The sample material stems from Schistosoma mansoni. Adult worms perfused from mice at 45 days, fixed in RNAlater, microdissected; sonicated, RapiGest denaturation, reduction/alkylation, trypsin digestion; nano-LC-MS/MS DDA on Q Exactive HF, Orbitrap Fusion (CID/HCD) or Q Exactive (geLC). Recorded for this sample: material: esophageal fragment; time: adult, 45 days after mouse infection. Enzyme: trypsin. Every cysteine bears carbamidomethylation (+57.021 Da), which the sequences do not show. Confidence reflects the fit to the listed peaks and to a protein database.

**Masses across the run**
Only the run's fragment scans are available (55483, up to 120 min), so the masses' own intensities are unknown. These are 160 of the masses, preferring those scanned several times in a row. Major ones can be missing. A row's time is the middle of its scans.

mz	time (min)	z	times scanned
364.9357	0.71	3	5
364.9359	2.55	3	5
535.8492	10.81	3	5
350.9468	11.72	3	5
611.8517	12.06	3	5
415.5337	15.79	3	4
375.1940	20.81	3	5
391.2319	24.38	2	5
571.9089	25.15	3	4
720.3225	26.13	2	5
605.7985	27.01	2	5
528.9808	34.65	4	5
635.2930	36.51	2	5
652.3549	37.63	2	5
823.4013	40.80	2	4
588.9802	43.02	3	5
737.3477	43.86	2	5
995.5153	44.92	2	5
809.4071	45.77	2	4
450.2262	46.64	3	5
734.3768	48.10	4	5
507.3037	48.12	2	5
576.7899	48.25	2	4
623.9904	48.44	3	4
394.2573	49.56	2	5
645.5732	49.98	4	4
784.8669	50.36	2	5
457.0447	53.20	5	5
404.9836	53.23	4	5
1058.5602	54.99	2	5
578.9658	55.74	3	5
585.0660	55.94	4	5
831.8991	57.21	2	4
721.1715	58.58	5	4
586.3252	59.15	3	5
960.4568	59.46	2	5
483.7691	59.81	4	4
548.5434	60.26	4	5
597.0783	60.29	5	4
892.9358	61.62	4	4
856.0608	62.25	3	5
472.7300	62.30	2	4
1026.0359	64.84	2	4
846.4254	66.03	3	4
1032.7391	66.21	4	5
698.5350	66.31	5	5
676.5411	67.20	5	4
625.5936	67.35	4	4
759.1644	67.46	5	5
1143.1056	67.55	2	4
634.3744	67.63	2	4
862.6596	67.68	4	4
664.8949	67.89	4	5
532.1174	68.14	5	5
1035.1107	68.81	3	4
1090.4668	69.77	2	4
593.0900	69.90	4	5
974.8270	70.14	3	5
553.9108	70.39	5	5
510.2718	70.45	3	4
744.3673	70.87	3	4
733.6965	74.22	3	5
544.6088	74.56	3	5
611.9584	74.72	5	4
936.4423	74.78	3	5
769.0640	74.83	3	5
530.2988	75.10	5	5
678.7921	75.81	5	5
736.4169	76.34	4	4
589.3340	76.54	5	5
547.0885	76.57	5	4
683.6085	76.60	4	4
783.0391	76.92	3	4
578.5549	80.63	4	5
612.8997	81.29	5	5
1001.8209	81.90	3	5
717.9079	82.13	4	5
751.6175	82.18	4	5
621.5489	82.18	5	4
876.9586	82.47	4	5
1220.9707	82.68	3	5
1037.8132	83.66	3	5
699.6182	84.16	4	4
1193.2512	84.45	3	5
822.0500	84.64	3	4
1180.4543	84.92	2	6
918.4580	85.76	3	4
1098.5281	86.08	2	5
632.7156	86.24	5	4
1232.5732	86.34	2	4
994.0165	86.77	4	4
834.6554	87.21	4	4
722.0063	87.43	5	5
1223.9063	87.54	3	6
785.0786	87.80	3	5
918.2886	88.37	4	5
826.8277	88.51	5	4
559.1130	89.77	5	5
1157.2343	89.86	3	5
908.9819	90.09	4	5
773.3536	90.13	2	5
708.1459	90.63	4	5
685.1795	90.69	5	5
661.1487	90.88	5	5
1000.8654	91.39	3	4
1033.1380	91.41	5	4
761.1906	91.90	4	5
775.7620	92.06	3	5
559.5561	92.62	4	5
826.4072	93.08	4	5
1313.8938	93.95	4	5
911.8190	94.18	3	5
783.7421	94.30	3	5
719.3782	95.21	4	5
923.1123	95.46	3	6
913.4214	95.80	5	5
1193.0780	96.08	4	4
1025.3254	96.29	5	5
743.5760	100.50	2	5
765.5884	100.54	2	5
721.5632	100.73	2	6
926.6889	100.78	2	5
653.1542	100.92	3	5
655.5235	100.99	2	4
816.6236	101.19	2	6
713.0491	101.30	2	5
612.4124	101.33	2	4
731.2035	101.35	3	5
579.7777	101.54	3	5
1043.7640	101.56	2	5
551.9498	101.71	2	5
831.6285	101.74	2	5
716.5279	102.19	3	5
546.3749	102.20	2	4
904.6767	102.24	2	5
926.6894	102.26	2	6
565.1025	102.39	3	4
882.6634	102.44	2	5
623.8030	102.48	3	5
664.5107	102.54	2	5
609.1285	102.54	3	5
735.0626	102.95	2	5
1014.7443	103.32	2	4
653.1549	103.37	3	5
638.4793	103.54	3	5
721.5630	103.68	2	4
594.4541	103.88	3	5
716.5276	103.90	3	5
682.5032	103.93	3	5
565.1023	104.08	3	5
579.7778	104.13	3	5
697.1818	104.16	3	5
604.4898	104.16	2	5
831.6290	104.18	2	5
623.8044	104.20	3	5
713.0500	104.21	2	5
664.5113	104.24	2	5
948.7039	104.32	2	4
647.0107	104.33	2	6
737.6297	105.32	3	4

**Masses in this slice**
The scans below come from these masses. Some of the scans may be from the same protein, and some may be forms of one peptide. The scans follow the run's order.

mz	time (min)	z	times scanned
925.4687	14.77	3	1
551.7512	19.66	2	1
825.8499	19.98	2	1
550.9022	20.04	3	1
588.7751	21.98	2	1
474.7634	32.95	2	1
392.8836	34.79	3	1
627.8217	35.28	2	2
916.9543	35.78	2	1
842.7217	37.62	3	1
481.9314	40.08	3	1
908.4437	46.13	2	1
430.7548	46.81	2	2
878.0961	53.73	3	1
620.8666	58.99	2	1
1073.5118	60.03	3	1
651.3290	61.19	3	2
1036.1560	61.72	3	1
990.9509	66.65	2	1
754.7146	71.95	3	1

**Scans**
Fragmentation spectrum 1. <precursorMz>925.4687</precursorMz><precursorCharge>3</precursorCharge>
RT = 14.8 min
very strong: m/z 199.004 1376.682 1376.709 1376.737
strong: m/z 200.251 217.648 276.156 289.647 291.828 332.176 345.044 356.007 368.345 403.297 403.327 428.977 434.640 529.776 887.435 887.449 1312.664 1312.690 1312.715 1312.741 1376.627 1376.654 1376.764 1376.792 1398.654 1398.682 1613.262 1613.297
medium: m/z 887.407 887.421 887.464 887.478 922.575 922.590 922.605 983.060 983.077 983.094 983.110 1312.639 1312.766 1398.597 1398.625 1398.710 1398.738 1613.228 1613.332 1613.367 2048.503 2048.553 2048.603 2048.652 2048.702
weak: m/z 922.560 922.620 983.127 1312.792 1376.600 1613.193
Best match: none found

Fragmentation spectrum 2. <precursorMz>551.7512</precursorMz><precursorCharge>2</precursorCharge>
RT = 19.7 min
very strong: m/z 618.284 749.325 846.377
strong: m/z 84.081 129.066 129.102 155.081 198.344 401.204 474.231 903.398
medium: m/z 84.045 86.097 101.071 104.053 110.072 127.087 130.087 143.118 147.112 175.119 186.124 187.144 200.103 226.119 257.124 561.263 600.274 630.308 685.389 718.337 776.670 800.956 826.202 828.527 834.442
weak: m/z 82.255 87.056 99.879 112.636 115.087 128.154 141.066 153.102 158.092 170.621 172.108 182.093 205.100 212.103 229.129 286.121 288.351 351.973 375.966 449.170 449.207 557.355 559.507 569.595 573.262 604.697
Best match: GAAGPMGSP(ox)GER
Chance of being right: 99%
Labelled peaks: 84.045 [E-H2O immonium] | 101.071 [a2] | 104.053 [M immonium] | 127.087 [int. GP-CO] | 129.066 [b2] | 155.081 [int. GP] | 158.092 [y1-NH3] | 172.108 [a3] | 175.119 [y1] | 182.093 [b3-H2O] | 200.103 [b3] | 226.119 [int. AGP] | 229.129 [a4] | 257.124 [b4] | 286.121 [int. GPM] | 474.231 [y4] | 561.263 [y5] | 600.274 [y6-H2O] | 618.284 [y6] | 749.325 [y7] | 846.377 [y8] | 903.398 [y9]

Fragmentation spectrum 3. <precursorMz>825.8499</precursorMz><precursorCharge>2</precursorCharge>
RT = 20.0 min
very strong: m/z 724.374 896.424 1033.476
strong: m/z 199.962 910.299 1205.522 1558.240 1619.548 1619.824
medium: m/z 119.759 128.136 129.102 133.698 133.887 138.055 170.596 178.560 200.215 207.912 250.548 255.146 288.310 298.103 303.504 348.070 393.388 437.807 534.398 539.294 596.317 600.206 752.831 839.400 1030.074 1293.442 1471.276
Best match: QGEMGDHGDQGPP(ox)GPR
Chance of being right: 35%
Labelled peaks: 255.146 [y2-NH3] | 298.103 [b3-NH3] | 539.294 [y5] | 596.317 [y6] | 600.206 [b6-H2O] | 724.374 [y7] | 839.400 [y8] | 896.424 [y9] | 910.299 [b9-NH3] | 1033.476 [y10] | 1205.522 [y12]

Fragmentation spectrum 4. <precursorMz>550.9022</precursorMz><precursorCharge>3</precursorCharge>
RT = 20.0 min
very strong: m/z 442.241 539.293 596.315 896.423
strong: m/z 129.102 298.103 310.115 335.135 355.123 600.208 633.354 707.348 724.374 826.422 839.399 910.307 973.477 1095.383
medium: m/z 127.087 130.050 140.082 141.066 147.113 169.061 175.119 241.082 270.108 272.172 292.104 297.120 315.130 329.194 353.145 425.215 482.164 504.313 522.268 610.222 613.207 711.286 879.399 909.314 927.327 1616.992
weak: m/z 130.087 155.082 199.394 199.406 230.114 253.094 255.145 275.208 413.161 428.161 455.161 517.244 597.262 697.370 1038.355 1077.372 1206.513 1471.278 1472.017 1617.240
Best match: QGEMGDHGDQGPP(ox)GPR
Chance of being right: 90%
Labelled peaks: 127.087 [int. GP-CO] | 155.082 [int. GP] | 169.061 [b2-NH3] | 175.119 [y1] | 253.094 [int. DH] | 255.145 [y2-NH3] | 272.172 [y2] | 297.120 [b3-H2O] | 298.103 [b3-NH3] | 310.115 [int. GDH] | 315.130 [b3] | 329.194 [y3] | 425.215 [y4-NH3] | 428.161 [b4-H2O] | 442.241 [y4] | 455.161 [b9-H2O++] | 517.244 [y10++] | 522.268 [y5-NH3] | 539.293 [y5] | 596.315 [y6] | 600.208 [b6-H2O] | 707.348 [y7-NH3] | 724.374 [y7] | 839.399 [y8] | 879.399 [y9-NH3] | 896.423 [y9] | 909.314 [b9-H2O] | 910.307 [b9-NH3] | 927.327 [b9] | 1038.355 [b10-NH3] | 1095.383 [b11-NH3]

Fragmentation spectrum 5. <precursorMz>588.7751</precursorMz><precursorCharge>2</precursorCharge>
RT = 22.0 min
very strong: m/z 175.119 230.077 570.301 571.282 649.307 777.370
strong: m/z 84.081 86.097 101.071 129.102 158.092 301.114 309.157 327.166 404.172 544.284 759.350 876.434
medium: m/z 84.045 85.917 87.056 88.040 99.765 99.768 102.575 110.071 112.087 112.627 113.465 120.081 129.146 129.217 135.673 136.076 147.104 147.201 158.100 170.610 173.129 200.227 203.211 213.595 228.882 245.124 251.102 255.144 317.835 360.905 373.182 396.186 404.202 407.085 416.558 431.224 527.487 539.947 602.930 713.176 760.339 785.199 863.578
Best match: DNAVQCTNVR
Chance of being right: 99%
Labelled peaks: 84.045 [Q-NH3 immonium] | 87.056 [N immonium] | 88.040 [a1] | 101.071 [Q immonium] | 112.087 [R-NH3 immonium] | 158.092 [y1-NH3] | 175.119 [y1] | 230.077 [b2] | 301.114 [b3] | 649.307 [y5] | 759.350 [y6-H2O] | 760.339 [y6-NH3] | 777.370 [y6] | 876.434 [y7]

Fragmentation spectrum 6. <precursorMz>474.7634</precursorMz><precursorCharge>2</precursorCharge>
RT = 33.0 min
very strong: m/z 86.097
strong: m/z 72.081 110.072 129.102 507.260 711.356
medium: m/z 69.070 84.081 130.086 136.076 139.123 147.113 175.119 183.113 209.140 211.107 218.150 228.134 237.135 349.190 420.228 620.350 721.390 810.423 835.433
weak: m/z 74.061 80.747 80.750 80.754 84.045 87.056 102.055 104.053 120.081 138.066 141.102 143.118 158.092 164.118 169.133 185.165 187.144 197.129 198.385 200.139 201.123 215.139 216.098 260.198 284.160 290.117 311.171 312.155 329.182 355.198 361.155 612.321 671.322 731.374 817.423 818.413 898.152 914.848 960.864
Best match: INTLSAMAK
Chance of being right: 99%
Labelled peaks: 74.061 [T immonium] | 84.081 [K-NH3 immonium] | 86.097 [L/I immonium] | 87.056 [N immonium] | 104.053 [M immonium] | 129.102 [y1-H2O] | 130.086 [y1-NH3] | 147.113 [y1] | 187.144 [int. TL-CO] | 197.129 [int. TL-H2O] | 200.139 [a2] | 201.123 [y2-NH3] | 211.107 [b2-NH3] | 215.139 [int. TL] | 216.098 [int. NT] | 218.150 [y2] | 228.134 [b2] | 290.117 [int. SAM] | 311.171 [b3-H2O] | 312.155 [b3-NH3] | 329.182 [b3] | 349.190 [y3] | 361.155 [int. SAMA] | 420.228 [y4] | 507.260 [y5] | 721.390 [y7] | 731.374 [b7] | 817.423 [y8-H2O] | 818.413 [y8-NH3] | 835.433 [y8]

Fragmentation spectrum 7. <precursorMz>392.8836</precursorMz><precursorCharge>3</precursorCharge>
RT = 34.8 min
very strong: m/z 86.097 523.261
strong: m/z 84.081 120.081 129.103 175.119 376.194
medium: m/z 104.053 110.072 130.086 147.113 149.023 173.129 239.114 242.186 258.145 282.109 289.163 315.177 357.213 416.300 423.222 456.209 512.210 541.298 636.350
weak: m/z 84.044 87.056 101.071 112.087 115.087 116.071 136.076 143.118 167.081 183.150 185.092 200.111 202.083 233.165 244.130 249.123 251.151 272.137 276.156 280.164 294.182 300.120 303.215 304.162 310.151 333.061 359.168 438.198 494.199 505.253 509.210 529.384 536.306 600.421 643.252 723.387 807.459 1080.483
Best match: LKDPSIFSNR
Chance of being right: 99%
Labelled peaks: 84.081 [K-NH3 immonium] | 86.097 [L/I immonium] | 87.056 [N immonium] | 112.087 [R-NH3 immonium] | 120.081 [F immonium] | 167.081 [int. PS-H2O] | 175.119 [y1] | 185.092 [int. PS] | 202.083 [int. SN] | 242.186 [b2] | 244.130 [int. KD] | 272.137 [y2-NH3] | 282.109 [int. DPS-H2O] | 289.163 [y2] | 300.120 [int. DPS] | 357.213 [b3] | 359.168 [y3-NH3] | 376.194 [y3] | 505.253 [y4-H2O] | 523.261 [y4] | 541.298 [b5] | 636.350 [y5] | 723.387 [y6]
Likely co-fragmented peptide: THASDMLFEK/3 at m/z 393.52, with 147.113 [y1] | 239.114 [b2] | 276.156 [y2] | 310.151 [b3] | 423.222 [y3] | 512.210 [b5] | 536.306 [y4] | 643.252 [b6]

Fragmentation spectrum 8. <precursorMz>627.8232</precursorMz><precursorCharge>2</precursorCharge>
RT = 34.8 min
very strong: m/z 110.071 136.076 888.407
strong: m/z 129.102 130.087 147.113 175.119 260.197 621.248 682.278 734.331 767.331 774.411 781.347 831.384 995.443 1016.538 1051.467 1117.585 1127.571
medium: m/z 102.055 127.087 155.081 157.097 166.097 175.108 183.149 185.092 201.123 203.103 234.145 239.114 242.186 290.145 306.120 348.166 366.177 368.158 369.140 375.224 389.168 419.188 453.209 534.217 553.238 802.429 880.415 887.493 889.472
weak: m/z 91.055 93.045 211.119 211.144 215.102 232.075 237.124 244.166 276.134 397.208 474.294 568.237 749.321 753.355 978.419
Best match: HTEIGLLNSDR
Chance of being right: 99%
Labelled peaks: 102.055 [E immonium] | 110.071 [H immonium] | 175.119 [y1] | 211.119 [a2] | 239.114 [b2] | 290.145 [y2] | 368.158 [b3] | 774.411 [y7] | 887.493 [y8] | 1016.538 [y9] | 1117.585 [y10]

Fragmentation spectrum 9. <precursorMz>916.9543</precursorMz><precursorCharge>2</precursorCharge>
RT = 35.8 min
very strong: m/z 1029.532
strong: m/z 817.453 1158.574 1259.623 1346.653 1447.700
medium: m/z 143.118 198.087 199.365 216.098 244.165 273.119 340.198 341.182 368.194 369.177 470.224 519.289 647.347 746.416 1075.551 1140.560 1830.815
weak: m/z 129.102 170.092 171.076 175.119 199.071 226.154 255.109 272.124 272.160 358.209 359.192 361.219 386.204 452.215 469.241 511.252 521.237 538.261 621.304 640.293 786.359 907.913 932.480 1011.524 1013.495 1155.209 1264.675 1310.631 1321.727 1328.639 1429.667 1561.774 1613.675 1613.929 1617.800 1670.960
Best match: QSGITSTEPDAVQSASVR
Chance of being right: 99%
Labelled peaks: 175.119 [y1] | 198.087 [b2-H2O] | 199.071 [b2-NH3] | 216.098 [b2] | 255.109 [b3-H2O] | 272.160 [int. GIT] | 273.119 [b3] | 358.209 [a4] | 359.192 [int. SGIT] | 361.219 [y3] | 368.194 [b4-H2O] | 369.177 [b4-NH3] | 386.204 [b4] | 469.241 [b5-H2O] | 470.224 [b5-NH3] | 511.252 [int. PDAVQ] | 519.289 [y5] | 621.304 [y12-H2O++] | 647.347 [y6] | 746.416 [y7] | 786.359 [b8-H2O] | 817.453 [y8] | 932.480 [y9] | 1011.524 [y10-H2O] | 1029.532 [y10] | 1140.560 [y11-H2O] | 1158.574 [y11] | 1259.623 [y12] | 1328.639 [y13-H2O] | 1346.653 [y13] | 1447.700 [y14] | 1617.800 [y16]

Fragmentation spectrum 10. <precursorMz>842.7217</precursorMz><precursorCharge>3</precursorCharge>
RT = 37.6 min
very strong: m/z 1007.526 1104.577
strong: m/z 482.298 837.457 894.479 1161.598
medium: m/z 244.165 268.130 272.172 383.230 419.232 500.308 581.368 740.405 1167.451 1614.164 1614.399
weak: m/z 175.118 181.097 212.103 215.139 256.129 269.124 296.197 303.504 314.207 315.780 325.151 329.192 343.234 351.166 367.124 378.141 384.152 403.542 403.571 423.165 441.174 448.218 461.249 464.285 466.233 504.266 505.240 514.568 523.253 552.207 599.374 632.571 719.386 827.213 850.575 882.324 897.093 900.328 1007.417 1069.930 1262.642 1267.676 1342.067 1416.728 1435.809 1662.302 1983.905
Best match: GPNGDEGESGPP(ox)GPTGPP(ox)GPP(ox)GLQGPR
Chance of being right: 70%
Labelled peaks: 175.118 [y1] | 212.103 [int. PN] | 256.129 [int. GPT] | 268.130 [int. GPP(ox)] | 269.124 [b3] | 272.172 [y2] | 325.151 [int. GPP(ox)G] | 329.192 [y3] | 384.152 [int. PNGD] | 419.232 [y8++] | 423.165 [b5-H2O] | 441.174 [b5] | 504.266 [y10++] | 523.253 [int. PP(ox)GPTG] | 552.207 [b6-H2O] | 740.405 [y7] | 837.457 [y8] | 882.324 [b10-H2O] | 894.479 [y9] | 900.328 [b10] | 1007.526 [y10] | 1104.577 [y11] | 1161.598 [y12] | 1167.451 [b13] | 1262.642 [y13] | 1416.728 [y15]

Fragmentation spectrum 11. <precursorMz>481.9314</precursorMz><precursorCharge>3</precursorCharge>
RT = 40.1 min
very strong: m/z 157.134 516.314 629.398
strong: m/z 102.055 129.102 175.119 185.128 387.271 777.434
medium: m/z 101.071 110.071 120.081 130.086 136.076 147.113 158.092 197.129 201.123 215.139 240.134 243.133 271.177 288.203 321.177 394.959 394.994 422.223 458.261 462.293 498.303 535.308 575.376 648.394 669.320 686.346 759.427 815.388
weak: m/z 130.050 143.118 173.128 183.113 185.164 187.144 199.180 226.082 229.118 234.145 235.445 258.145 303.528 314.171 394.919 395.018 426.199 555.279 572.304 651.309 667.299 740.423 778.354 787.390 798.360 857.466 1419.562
Best match: KESLNNEIEVLR
Chance of being right: 99%
Labelled peaks: 102.055 [E immonium] | 158.092 [y1-NH3] | 173.128 [int. SL-CO] | 175.119 [y1] | 183.113 [int. SL-H2O] | 201.123 [int. SL] | 215.139 [int. EI-CO] | 229.118 [int. EV] | 240.134 [b2-H2O] | 243.133 [int. EI] | 258.145 [b2] | 271.177 [y2-NH3] | 288.203 [y2] | 387.271 [y3] | 458.261 [b4] | 498.303 [y4-H2O] | 516.314 [y4] | 555.279 [b5-NH3] | 572.304 [b5] | 629.398 [y5] | 669.320 [b6-NH3] | 686.346 [b6] | 740.423 [y6-H2O] | 787.390 [a7] | 798.360 [b7-NH3] | 815.388 [b7]
Likely co-fragmented peptide: AIELLTSSK/2 at m/z 481.28, with 147.113 [y1] | 185.128 [b2] | 234.145 [y2] | 314.171 [b3] | 321.177 [y3] | 422.223 [y4] | 535.308 [y5] | 648.394 [y6] | 777.434 [y7]

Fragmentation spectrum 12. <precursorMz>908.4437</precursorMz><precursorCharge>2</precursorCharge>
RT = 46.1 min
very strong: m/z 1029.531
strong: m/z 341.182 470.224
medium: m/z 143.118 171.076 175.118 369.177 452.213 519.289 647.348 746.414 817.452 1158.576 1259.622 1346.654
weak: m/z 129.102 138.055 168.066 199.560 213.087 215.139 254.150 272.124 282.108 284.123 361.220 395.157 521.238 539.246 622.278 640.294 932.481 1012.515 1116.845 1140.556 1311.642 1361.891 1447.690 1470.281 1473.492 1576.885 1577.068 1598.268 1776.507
Relative to scan 9, this peptide measures about 17.02 Da lighter. Shared peaks include scan 9's y7, y8, y9, y10, y11, y12, y13 and y14. Moved by the same mass: scan 9's b4 to 369.177.
Best match: (pyro)-QSGITSTEPDAVQSASVR
Chance of being right: 99%
Labelled peaks: 171.076 [a2] | 175.118 [y1] | 213.087 [int. PD] | 215.139 [int. IT] | 284.123 [int. PDA] | 341.182 [a4] | 361.220 [y3] | 369.177 [b4] | 452.213 [b5-H2O] | 470.224 [b5] | 519.289 [y5] | 539.246 [b6-H2O] | 640.294 [b7-H2O] | 647.348 [y6] | 746.414 [y7] | 817.452 [y8] | 932.481 [y9] | 1012.515 [y10-NH3] | 1029.531 [y10] | 1140.556 [y11-H2O] | 1158.576 [y11] | 1259.622 [y12] | 1346.654 [y13] | 1447.690 [y14]

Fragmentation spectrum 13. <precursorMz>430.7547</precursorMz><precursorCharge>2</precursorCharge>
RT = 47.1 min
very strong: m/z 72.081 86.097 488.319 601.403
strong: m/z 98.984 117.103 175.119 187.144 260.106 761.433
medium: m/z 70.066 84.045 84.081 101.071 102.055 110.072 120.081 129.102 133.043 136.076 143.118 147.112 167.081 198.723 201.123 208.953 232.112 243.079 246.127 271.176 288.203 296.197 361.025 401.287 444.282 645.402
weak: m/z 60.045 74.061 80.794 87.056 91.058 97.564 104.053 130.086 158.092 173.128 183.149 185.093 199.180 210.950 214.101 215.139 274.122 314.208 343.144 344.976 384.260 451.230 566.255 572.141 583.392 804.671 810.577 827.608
Best match: VCLSLLR
Chance of being right: 99%
Labelled peaks: 60.045 [S immonium] | 72.081 [V immonium] | 86.097 [L/I immonium] | 133.043 [C(cam) immonium] | 158.092 [y1-NH3] | 173.128 [int. LS-CO] | 175.119 [y1] | 201.123 [int. LS] | 232.112 [a2] | 246.127 [int. CL-CO] | 260.106 [b2] | 271.176 [y2-NH3] | 274.122 [int. CL] | 288.203 [y2] | 296.197 [int. LSL-H2O] | 314.208 [int. LSL] | 384.260 [y3-NH3] | 401.287 [y3] | 488.319 [y4] | 583.392 [y5-H2O] | 601.403 [y5] | 761.433 [y6]

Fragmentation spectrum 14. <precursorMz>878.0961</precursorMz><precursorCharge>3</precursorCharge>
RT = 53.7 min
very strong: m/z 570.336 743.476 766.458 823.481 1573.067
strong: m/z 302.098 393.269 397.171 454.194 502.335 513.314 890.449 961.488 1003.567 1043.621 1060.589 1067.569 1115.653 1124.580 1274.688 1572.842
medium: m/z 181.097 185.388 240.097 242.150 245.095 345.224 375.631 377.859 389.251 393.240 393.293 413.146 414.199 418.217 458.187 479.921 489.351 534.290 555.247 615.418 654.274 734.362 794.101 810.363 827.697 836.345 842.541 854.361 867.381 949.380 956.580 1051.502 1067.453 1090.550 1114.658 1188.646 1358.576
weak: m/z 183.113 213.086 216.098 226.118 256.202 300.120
Best match: DGEVGPP(ox)GEP(ox)GSVGLQGPM(ox)GPVGPAGLR
Chance of being right: 30%
Could also be: DGEVGPP(ox)GEP(ox)GSVGLQGP(ox)MGPVGPAGLR (confidence 5%)
Labelled peaks for the first candidate: 226.118 [int. GPA] | 242.150 [int. AGL] | 300.120 [int. P(ox)GE] | 302.098 [b3] | 345.224 [y3] | 397.171 [int. PP(ox)GE] | 414.199 [int. P(ox)GSVG] | 458.187 [b5] | 513.314 [y5] | 534.290 [y11++] | 555.247 [b6] | 570.336 [y6] | 766.458 [y8] | 823.481 [y9] | 836.345 [b9-H2O] | 854.361 [b9] | 949.380 [b10-H2O] | 1003.567 [y11-CH4SO] | 1060.589 [y12-CH4SO] | 1067.569 [y11] | 1124.580 [y12] | 1188.646 [y13-CH4SO]

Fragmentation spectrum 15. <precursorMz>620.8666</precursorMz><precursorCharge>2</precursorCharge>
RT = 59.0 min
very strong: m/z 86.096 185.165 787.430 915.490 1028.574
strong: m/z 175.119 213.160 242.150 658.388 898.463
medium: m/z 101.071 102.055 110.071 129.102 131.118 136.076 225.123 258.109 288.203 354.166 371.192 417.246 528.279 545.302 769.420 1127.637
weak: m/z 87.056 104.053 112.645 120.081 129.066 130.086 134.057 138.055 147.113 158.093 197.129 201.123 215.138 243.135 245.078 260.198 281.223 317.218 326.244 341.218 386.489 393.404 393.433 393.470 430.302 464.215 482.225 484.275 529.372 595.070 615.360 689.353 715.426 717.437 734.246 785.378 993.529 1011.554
Best match: LVLQELQELR
Chance of being right: 99%
Labelled peaks: 86.096 [L/I immonium] | 101.071 [Q immonium] | 102.055 [E immonium] | 158.093 [y1-NH3] | 175.119 [y1] | 185.165 [a2] | 213.160 [b2] | 215.138 [int. EL-CO] | 225.123 [int. EL-H2O] | 242.150 [int. LQ] | 243.135 [int. EL] | 258.109 [int. QE] | 288.203 [y2] | 326.244 [b3] | 341.218 [int. VLQ] | 371.192 [int. LQE] | 417.246 [y3] | 484.275 [int. LQEL] | 528.279 [y4-NH3] | 545.302 [y4] | 658.388 [y5] | 769.420 [y6-H2O] | 787.430 [y6] | 898.463 [y7-NH3] | 915.490 [y7] | 1011.554 [y8-NH3] | 1028.574 [y8] | 1127.637 [y9]

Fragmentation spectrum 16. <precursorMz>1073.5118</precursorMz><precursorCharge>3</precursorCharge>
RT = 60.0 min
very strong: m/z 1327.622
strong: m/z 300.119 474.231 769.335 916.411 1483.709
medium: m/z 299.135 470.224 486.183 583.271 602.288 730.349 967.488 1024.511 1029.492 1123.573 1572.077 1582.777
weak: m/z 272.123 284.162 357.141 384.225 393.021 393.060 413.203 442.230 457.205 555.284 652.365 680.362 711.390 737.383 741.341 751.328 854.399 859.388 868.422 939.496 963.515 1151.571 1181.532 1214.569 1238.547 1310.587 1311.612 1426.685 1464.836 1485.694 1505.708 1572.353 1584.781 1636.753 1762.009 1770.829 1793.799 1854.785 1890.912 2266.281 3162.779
Best match: GEP(ox)GEP(ox)GIP(ox)GEIGPIGMVGVP(ox)GQIGEQGAP(ox)GER
Chance of being right: 70%
Labelled peaks: 272.123 [a3] | 284.162 [int. P(ox)GI] | 299.135 [int. P(ox)GQ] | 300.119 [b3] | 357.141 [b4] | 413.203 [int. EP(ox)GI] | 457.205 [y4-NH3] | 470.224 [int. P(ox)GEIG] | 474.231 [y4] | 486.183 [b5] | 583.271 [int. P(ox)GEP(ox)GI] | 602.288 [y6] | 730.349 [y7] | 741.341 [a8] | 751.328 [b8-H2O] | 769.335 [b8] | 859.388 [y8] | 916.411 [y9] | 1029.492 [y10] | 1181.532 [b12] | 1214.569 [y12] | 1238.547 [b13] | 1310.587 [y13-NH3] | 1327.622 [y13] | 1426.685 [y14] | 1483.709 [y15] | 1505.708 [b16] | 1582.777 [y16] | 1636.753 [b17] | 1770.829 [y18]

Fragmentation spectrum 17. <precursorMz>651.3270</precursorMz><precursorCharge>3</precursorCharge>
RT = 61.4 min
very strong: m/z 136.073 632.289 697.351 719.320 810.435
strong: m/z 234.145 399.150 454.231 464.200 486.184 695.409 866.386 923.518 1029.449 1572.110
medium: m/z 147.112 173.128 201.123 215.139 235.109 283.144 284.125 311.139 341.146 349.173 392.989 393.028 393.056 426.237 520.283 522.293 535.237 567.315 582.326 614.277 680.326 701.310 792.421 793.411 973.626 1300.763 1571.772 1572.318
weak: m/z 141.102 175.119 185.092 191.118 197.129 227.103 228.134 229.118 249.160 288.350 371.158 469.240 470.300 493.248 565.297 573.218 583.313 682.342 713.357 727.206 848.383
Best match: DLKPENLLYFSPADDSK
Chance of being right: 99%
Labelled peaks: 136.073 [Y immonium] | 147.112 [y1] | 185.092 [int. SP] | 201.123 [a2] | 227.103 [int. PE] | 228.134 [int. NL] | 229.118 [b2] | 234.145 [y2] | 235.109 [int. FS] | 283.144 [int. YF-CO] | 284.125 [int. PAD] | 311.139 [int. YF] | 341.146 [int. PEN] | 349.173 [y3] | 371.158 [int. SPAD] | 399.150 [int. PADD] | 454.231 [int. PENL] | 464.200 [y4] | 469.240 [int. KPEN] | 486.184 [int. PADDS] | 535.237 [y5] | 565.297 [b5-H2O] | 567.315 [int. PENLL] | 583.313 [b5] | 614.277 [y6-H2O] | 632.289 [y6] | 680.326 [b6-NH3] | 697.351 [b6] | 701.310 [y7-H2O] | 719.320 [y7] | 792.421 [b7-H2O] | 793.411 [b7-NH3] | 810.435 [b7] | 848.383 [y8-H2O] | 866.386 [y8] | 923.518 [b8] | 1029.449 [y9]

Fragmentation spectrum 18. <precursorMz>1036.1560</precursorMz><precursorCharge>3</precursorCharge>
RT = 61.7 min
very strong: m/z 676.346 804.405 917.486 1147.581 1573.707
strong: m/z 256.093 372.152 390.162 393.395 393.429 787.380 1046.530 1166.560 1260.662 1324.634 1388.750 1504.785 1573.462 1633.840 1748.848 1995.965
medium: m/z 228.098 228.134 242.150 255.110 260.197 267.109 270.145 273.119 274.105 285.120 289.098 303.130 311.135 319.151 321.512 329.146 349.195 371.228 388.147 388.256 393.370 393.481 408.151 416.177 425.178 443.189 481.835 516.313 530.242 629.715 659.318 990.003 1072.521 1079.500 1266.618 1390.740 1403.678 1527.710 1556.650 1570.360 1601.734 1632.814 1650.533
Best match: STNSADSLSTFTFDEDKLTEIQCQQLK
Chance of being right: 99%
Labelled peaks: 242.150 [int. IQ] | 255.110 [int. NSA-H2O] | 256.093 [int. SAD-H2O] | 260.197 [y2] | 273.119 [int. NSA] | 274.105 [int. SAD] | 285.120 [b3-H2O] | 289.098 [int. QC] | 303.130 [b3] | 371.228 [y3-NH3] | 372.152 [b4-H2O] | 388.147 [int. NSAD] | 388.256 [y3] | 390.162 [b4] | 443.189 [b5-H2O] | 516.313 [y4] | 530.242 [int. IQCQ] | 659.318 [y5-NH3] | 676.346 [y5] | 787.380 [y6-NH3] | 804.405 [y6] | 917.486 [y7] | 1046.530 [y8] | 1147.581 [y9] | 1260.662 [y10] | 1388.750 [y11] | 1632.814 [y13] | 1995.965 [y16]

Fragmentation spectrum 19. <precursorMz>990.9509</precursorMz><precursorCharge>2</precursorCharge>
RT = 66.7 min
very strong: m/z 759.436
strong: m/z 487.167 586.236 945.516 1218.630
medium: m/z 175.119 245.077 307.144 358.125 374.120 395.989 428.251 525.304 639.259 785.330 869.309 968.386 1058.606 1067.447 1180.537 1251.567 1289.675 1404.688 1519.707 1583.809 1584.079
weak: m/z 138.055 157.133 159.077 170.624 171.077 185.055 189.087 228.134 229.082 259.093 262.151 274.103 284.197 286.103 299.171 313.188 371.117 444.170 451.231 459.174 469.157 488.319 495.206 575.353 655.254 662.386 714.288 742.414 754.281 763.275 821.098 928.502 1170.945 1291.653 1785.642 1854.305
Best match: TSDSADDACLWPSSLLSR
Chance of being right: 99%
Labelled peaks: 159.077 [int. SA] | 171.077 [b2-H2O] | 175.119 [y1] | 189.087 [b2] | 262.151 [y2] | 274.103 [int. DSA] | 286.103 [b3-H2O] | 444.170 [b5-H2O] | 488.319 [y4] | 575.353 [y5] | 662.386 [y6] | 742.414 [y7-NH3] | 759.436 [y7] | 763.275 [b8] | 945.516 [y8] | 1058.606 [y9] | 1218.630 [y10] | 1289.675 [y11] | 1404.688 [y12] | 1519.707 [y13]

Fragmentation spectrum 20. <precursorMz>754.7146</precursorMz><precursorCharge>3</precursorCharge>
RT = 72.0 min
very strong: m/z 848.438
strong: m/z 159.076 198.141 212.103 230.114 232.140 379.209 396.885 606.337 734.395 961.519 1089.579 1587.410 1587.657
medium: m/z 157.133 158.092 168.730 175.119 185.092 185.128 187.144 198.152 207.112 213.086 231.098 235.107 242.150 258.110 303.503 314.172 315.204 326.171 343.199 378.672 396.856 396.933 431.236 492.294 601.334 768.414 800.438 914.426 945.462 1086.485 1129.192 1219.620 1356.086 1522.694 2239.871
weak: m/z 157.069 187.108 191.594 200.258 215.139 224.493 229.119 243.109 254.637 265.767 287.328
Best match: SAAIQTEETLEQINQNIFGR
Chance of being right: 99%
Labelled peaks: 157.133 [int. AI-CO] | 158.092 [y1-NH3] | 159.076 [b2] | 175.119 [y1] | 185.128 [int. AI] | 187.144 [int. TL-CO] | 212.103 [b3-H2O] | 213.086 [int. TE-H2O] | 215.139 [int. TL] | 230.114 [b3] | 231.098 [int. TE] | 232.140 [y2] | 242.150 [int. IQ] | 243.109 [int. NQ] | 258.110 [int. EQ] | 315.204 [a4] | 343.199 [b4] | 379.209 [y3] | 492.294 [y4] | 606.337 [y5] | 734.395 [y6] | 848.438 [y7] | 961.519 [y8] | 1089.579 [y9]

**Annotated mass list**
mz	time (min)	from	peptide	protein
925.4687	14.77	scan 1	not assigned	-
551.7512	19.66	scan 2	GAAGPMGSP(ox)GER	Putative collagen alpha-1(V) chain (A0A3Q0KKN8)
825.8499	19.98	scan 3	QGEMGDHGDQGPP(ox)GPR (only a guess)	Putative collagen alpha-1(V) chain (A0A3Q0KKN8), if the peptide is right
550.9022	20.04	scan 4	QGEMGDHGDQGPP(ox)GPR	Putative collagen alpha-1(V) chain (A0A3Q0KKN8)
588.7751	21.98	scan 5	DNAVQCTNVR	DH domain-containing protein (A0A5K4FEK8)
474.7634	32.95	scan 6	INTLSAMAK	Eukaryotic translation initiation factor 5 (G4LVM9)
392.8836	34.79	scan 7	LKDPSIFSNR	Protein regulator of cytokinesis 1 (A0A5K4F169)
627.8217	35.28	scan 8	HTEIGLLNSDR	Multivesicular body subunit 12A (A0A3Q0KEF9)
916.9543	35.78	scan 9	QSGITSTEPDAVQSASVR	E2 NEDD8-conjugating enzyme (G4VHA9)
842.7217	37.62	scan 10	GPNGDEGESGPP(ox)GPTGPP(ox)GPP(ox)GLQGPR (uncertain)	Putative collagen alpha-1(V) chain (A0A3Q0KKN8), if the peptide is right
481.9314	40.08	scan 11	KESLNNEIEVLR	Putative calcium/calmodulin-dependent protein kinase (A0A3Q0KH15)
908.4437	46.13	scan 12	(pyro)-QSGITSTEPDAVQSASVR	E2 NEDD8-conjugating enzyme (G4VHA9)
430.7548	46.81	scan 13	VCLSLLR	E2 NEDD8-conjugating enzyme (G4VHA9)
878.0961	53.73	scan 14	DGEVGPP(ox)GEP(ox)GSVGLQGPM(ox)GPVGPAGLR (only a guess)	Putative collagen alpha-1(V) chain (A0A3Q0KKN8), if the peptide is right
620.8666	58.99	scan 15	LVLQELQELR	E2 NEDD8-conjugating enzyme (G4VHA9)
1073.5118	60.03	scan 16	GEP(ox)GEP(ox)GIP(ox)GEIGPIGMVGVP(ox)GQIGEQGAP(ox)GER (uncertain)	Putative collagen alpha-1(V) chain (A0A3Q0KKN8), if the peptide is right
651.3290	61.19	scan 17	DLKPENLLYFSPADDSK	Putative calcium/calmodulin-dependent protein kinase (A0A3Q0KH15)
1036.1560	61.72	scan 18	STNSADSLSTFTFDEDKLTEIQCQQLK	Putative calcium/calmodulin-dependent protein kinase (A0A3Q0KH15)
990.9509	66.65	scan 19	TSDSADDACLWPSSLLSR	Multivesicular body subunit 12A (A0A3Q0KEF9)
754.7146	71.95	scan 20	SAAIQTEETLEQINQNIFGR	Putative collagen alpha-1(V) chain (A0A3Q0KKN8)

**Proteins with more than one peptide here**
- Scans 2, 4 and 20: 3 peptides of Putative collagen alpha-1(V) chain (A0A3Q0KKN8). These scans cover residues 1215-1226, 1310-1325 and 1389-1408 of its 1662 residues. Scans 3, 10, 14 and 16 may belong here too.
- Scans 8 and 19: 2 peptides of Multivesicular body subunit 12A (A0A3Q0KEF9). These scans cover residues 35-52 and 154-164 of its 269 residues.
- Scans 9, 12, 13 and 15: 3 peptides of E2 NEDD8-conjugating enzyme (G4VHA9). These scans cover residues 12-29, 37-46 and 116-122 of its 186 residues.
- Scans 11, 17 and 18: 3 peptides of Putative calcium/calmodulin-dependent protein kinase (A0A3Q0KH15). These scans cover residues 64-75, 145-161 and 340-366 of its 422 residues.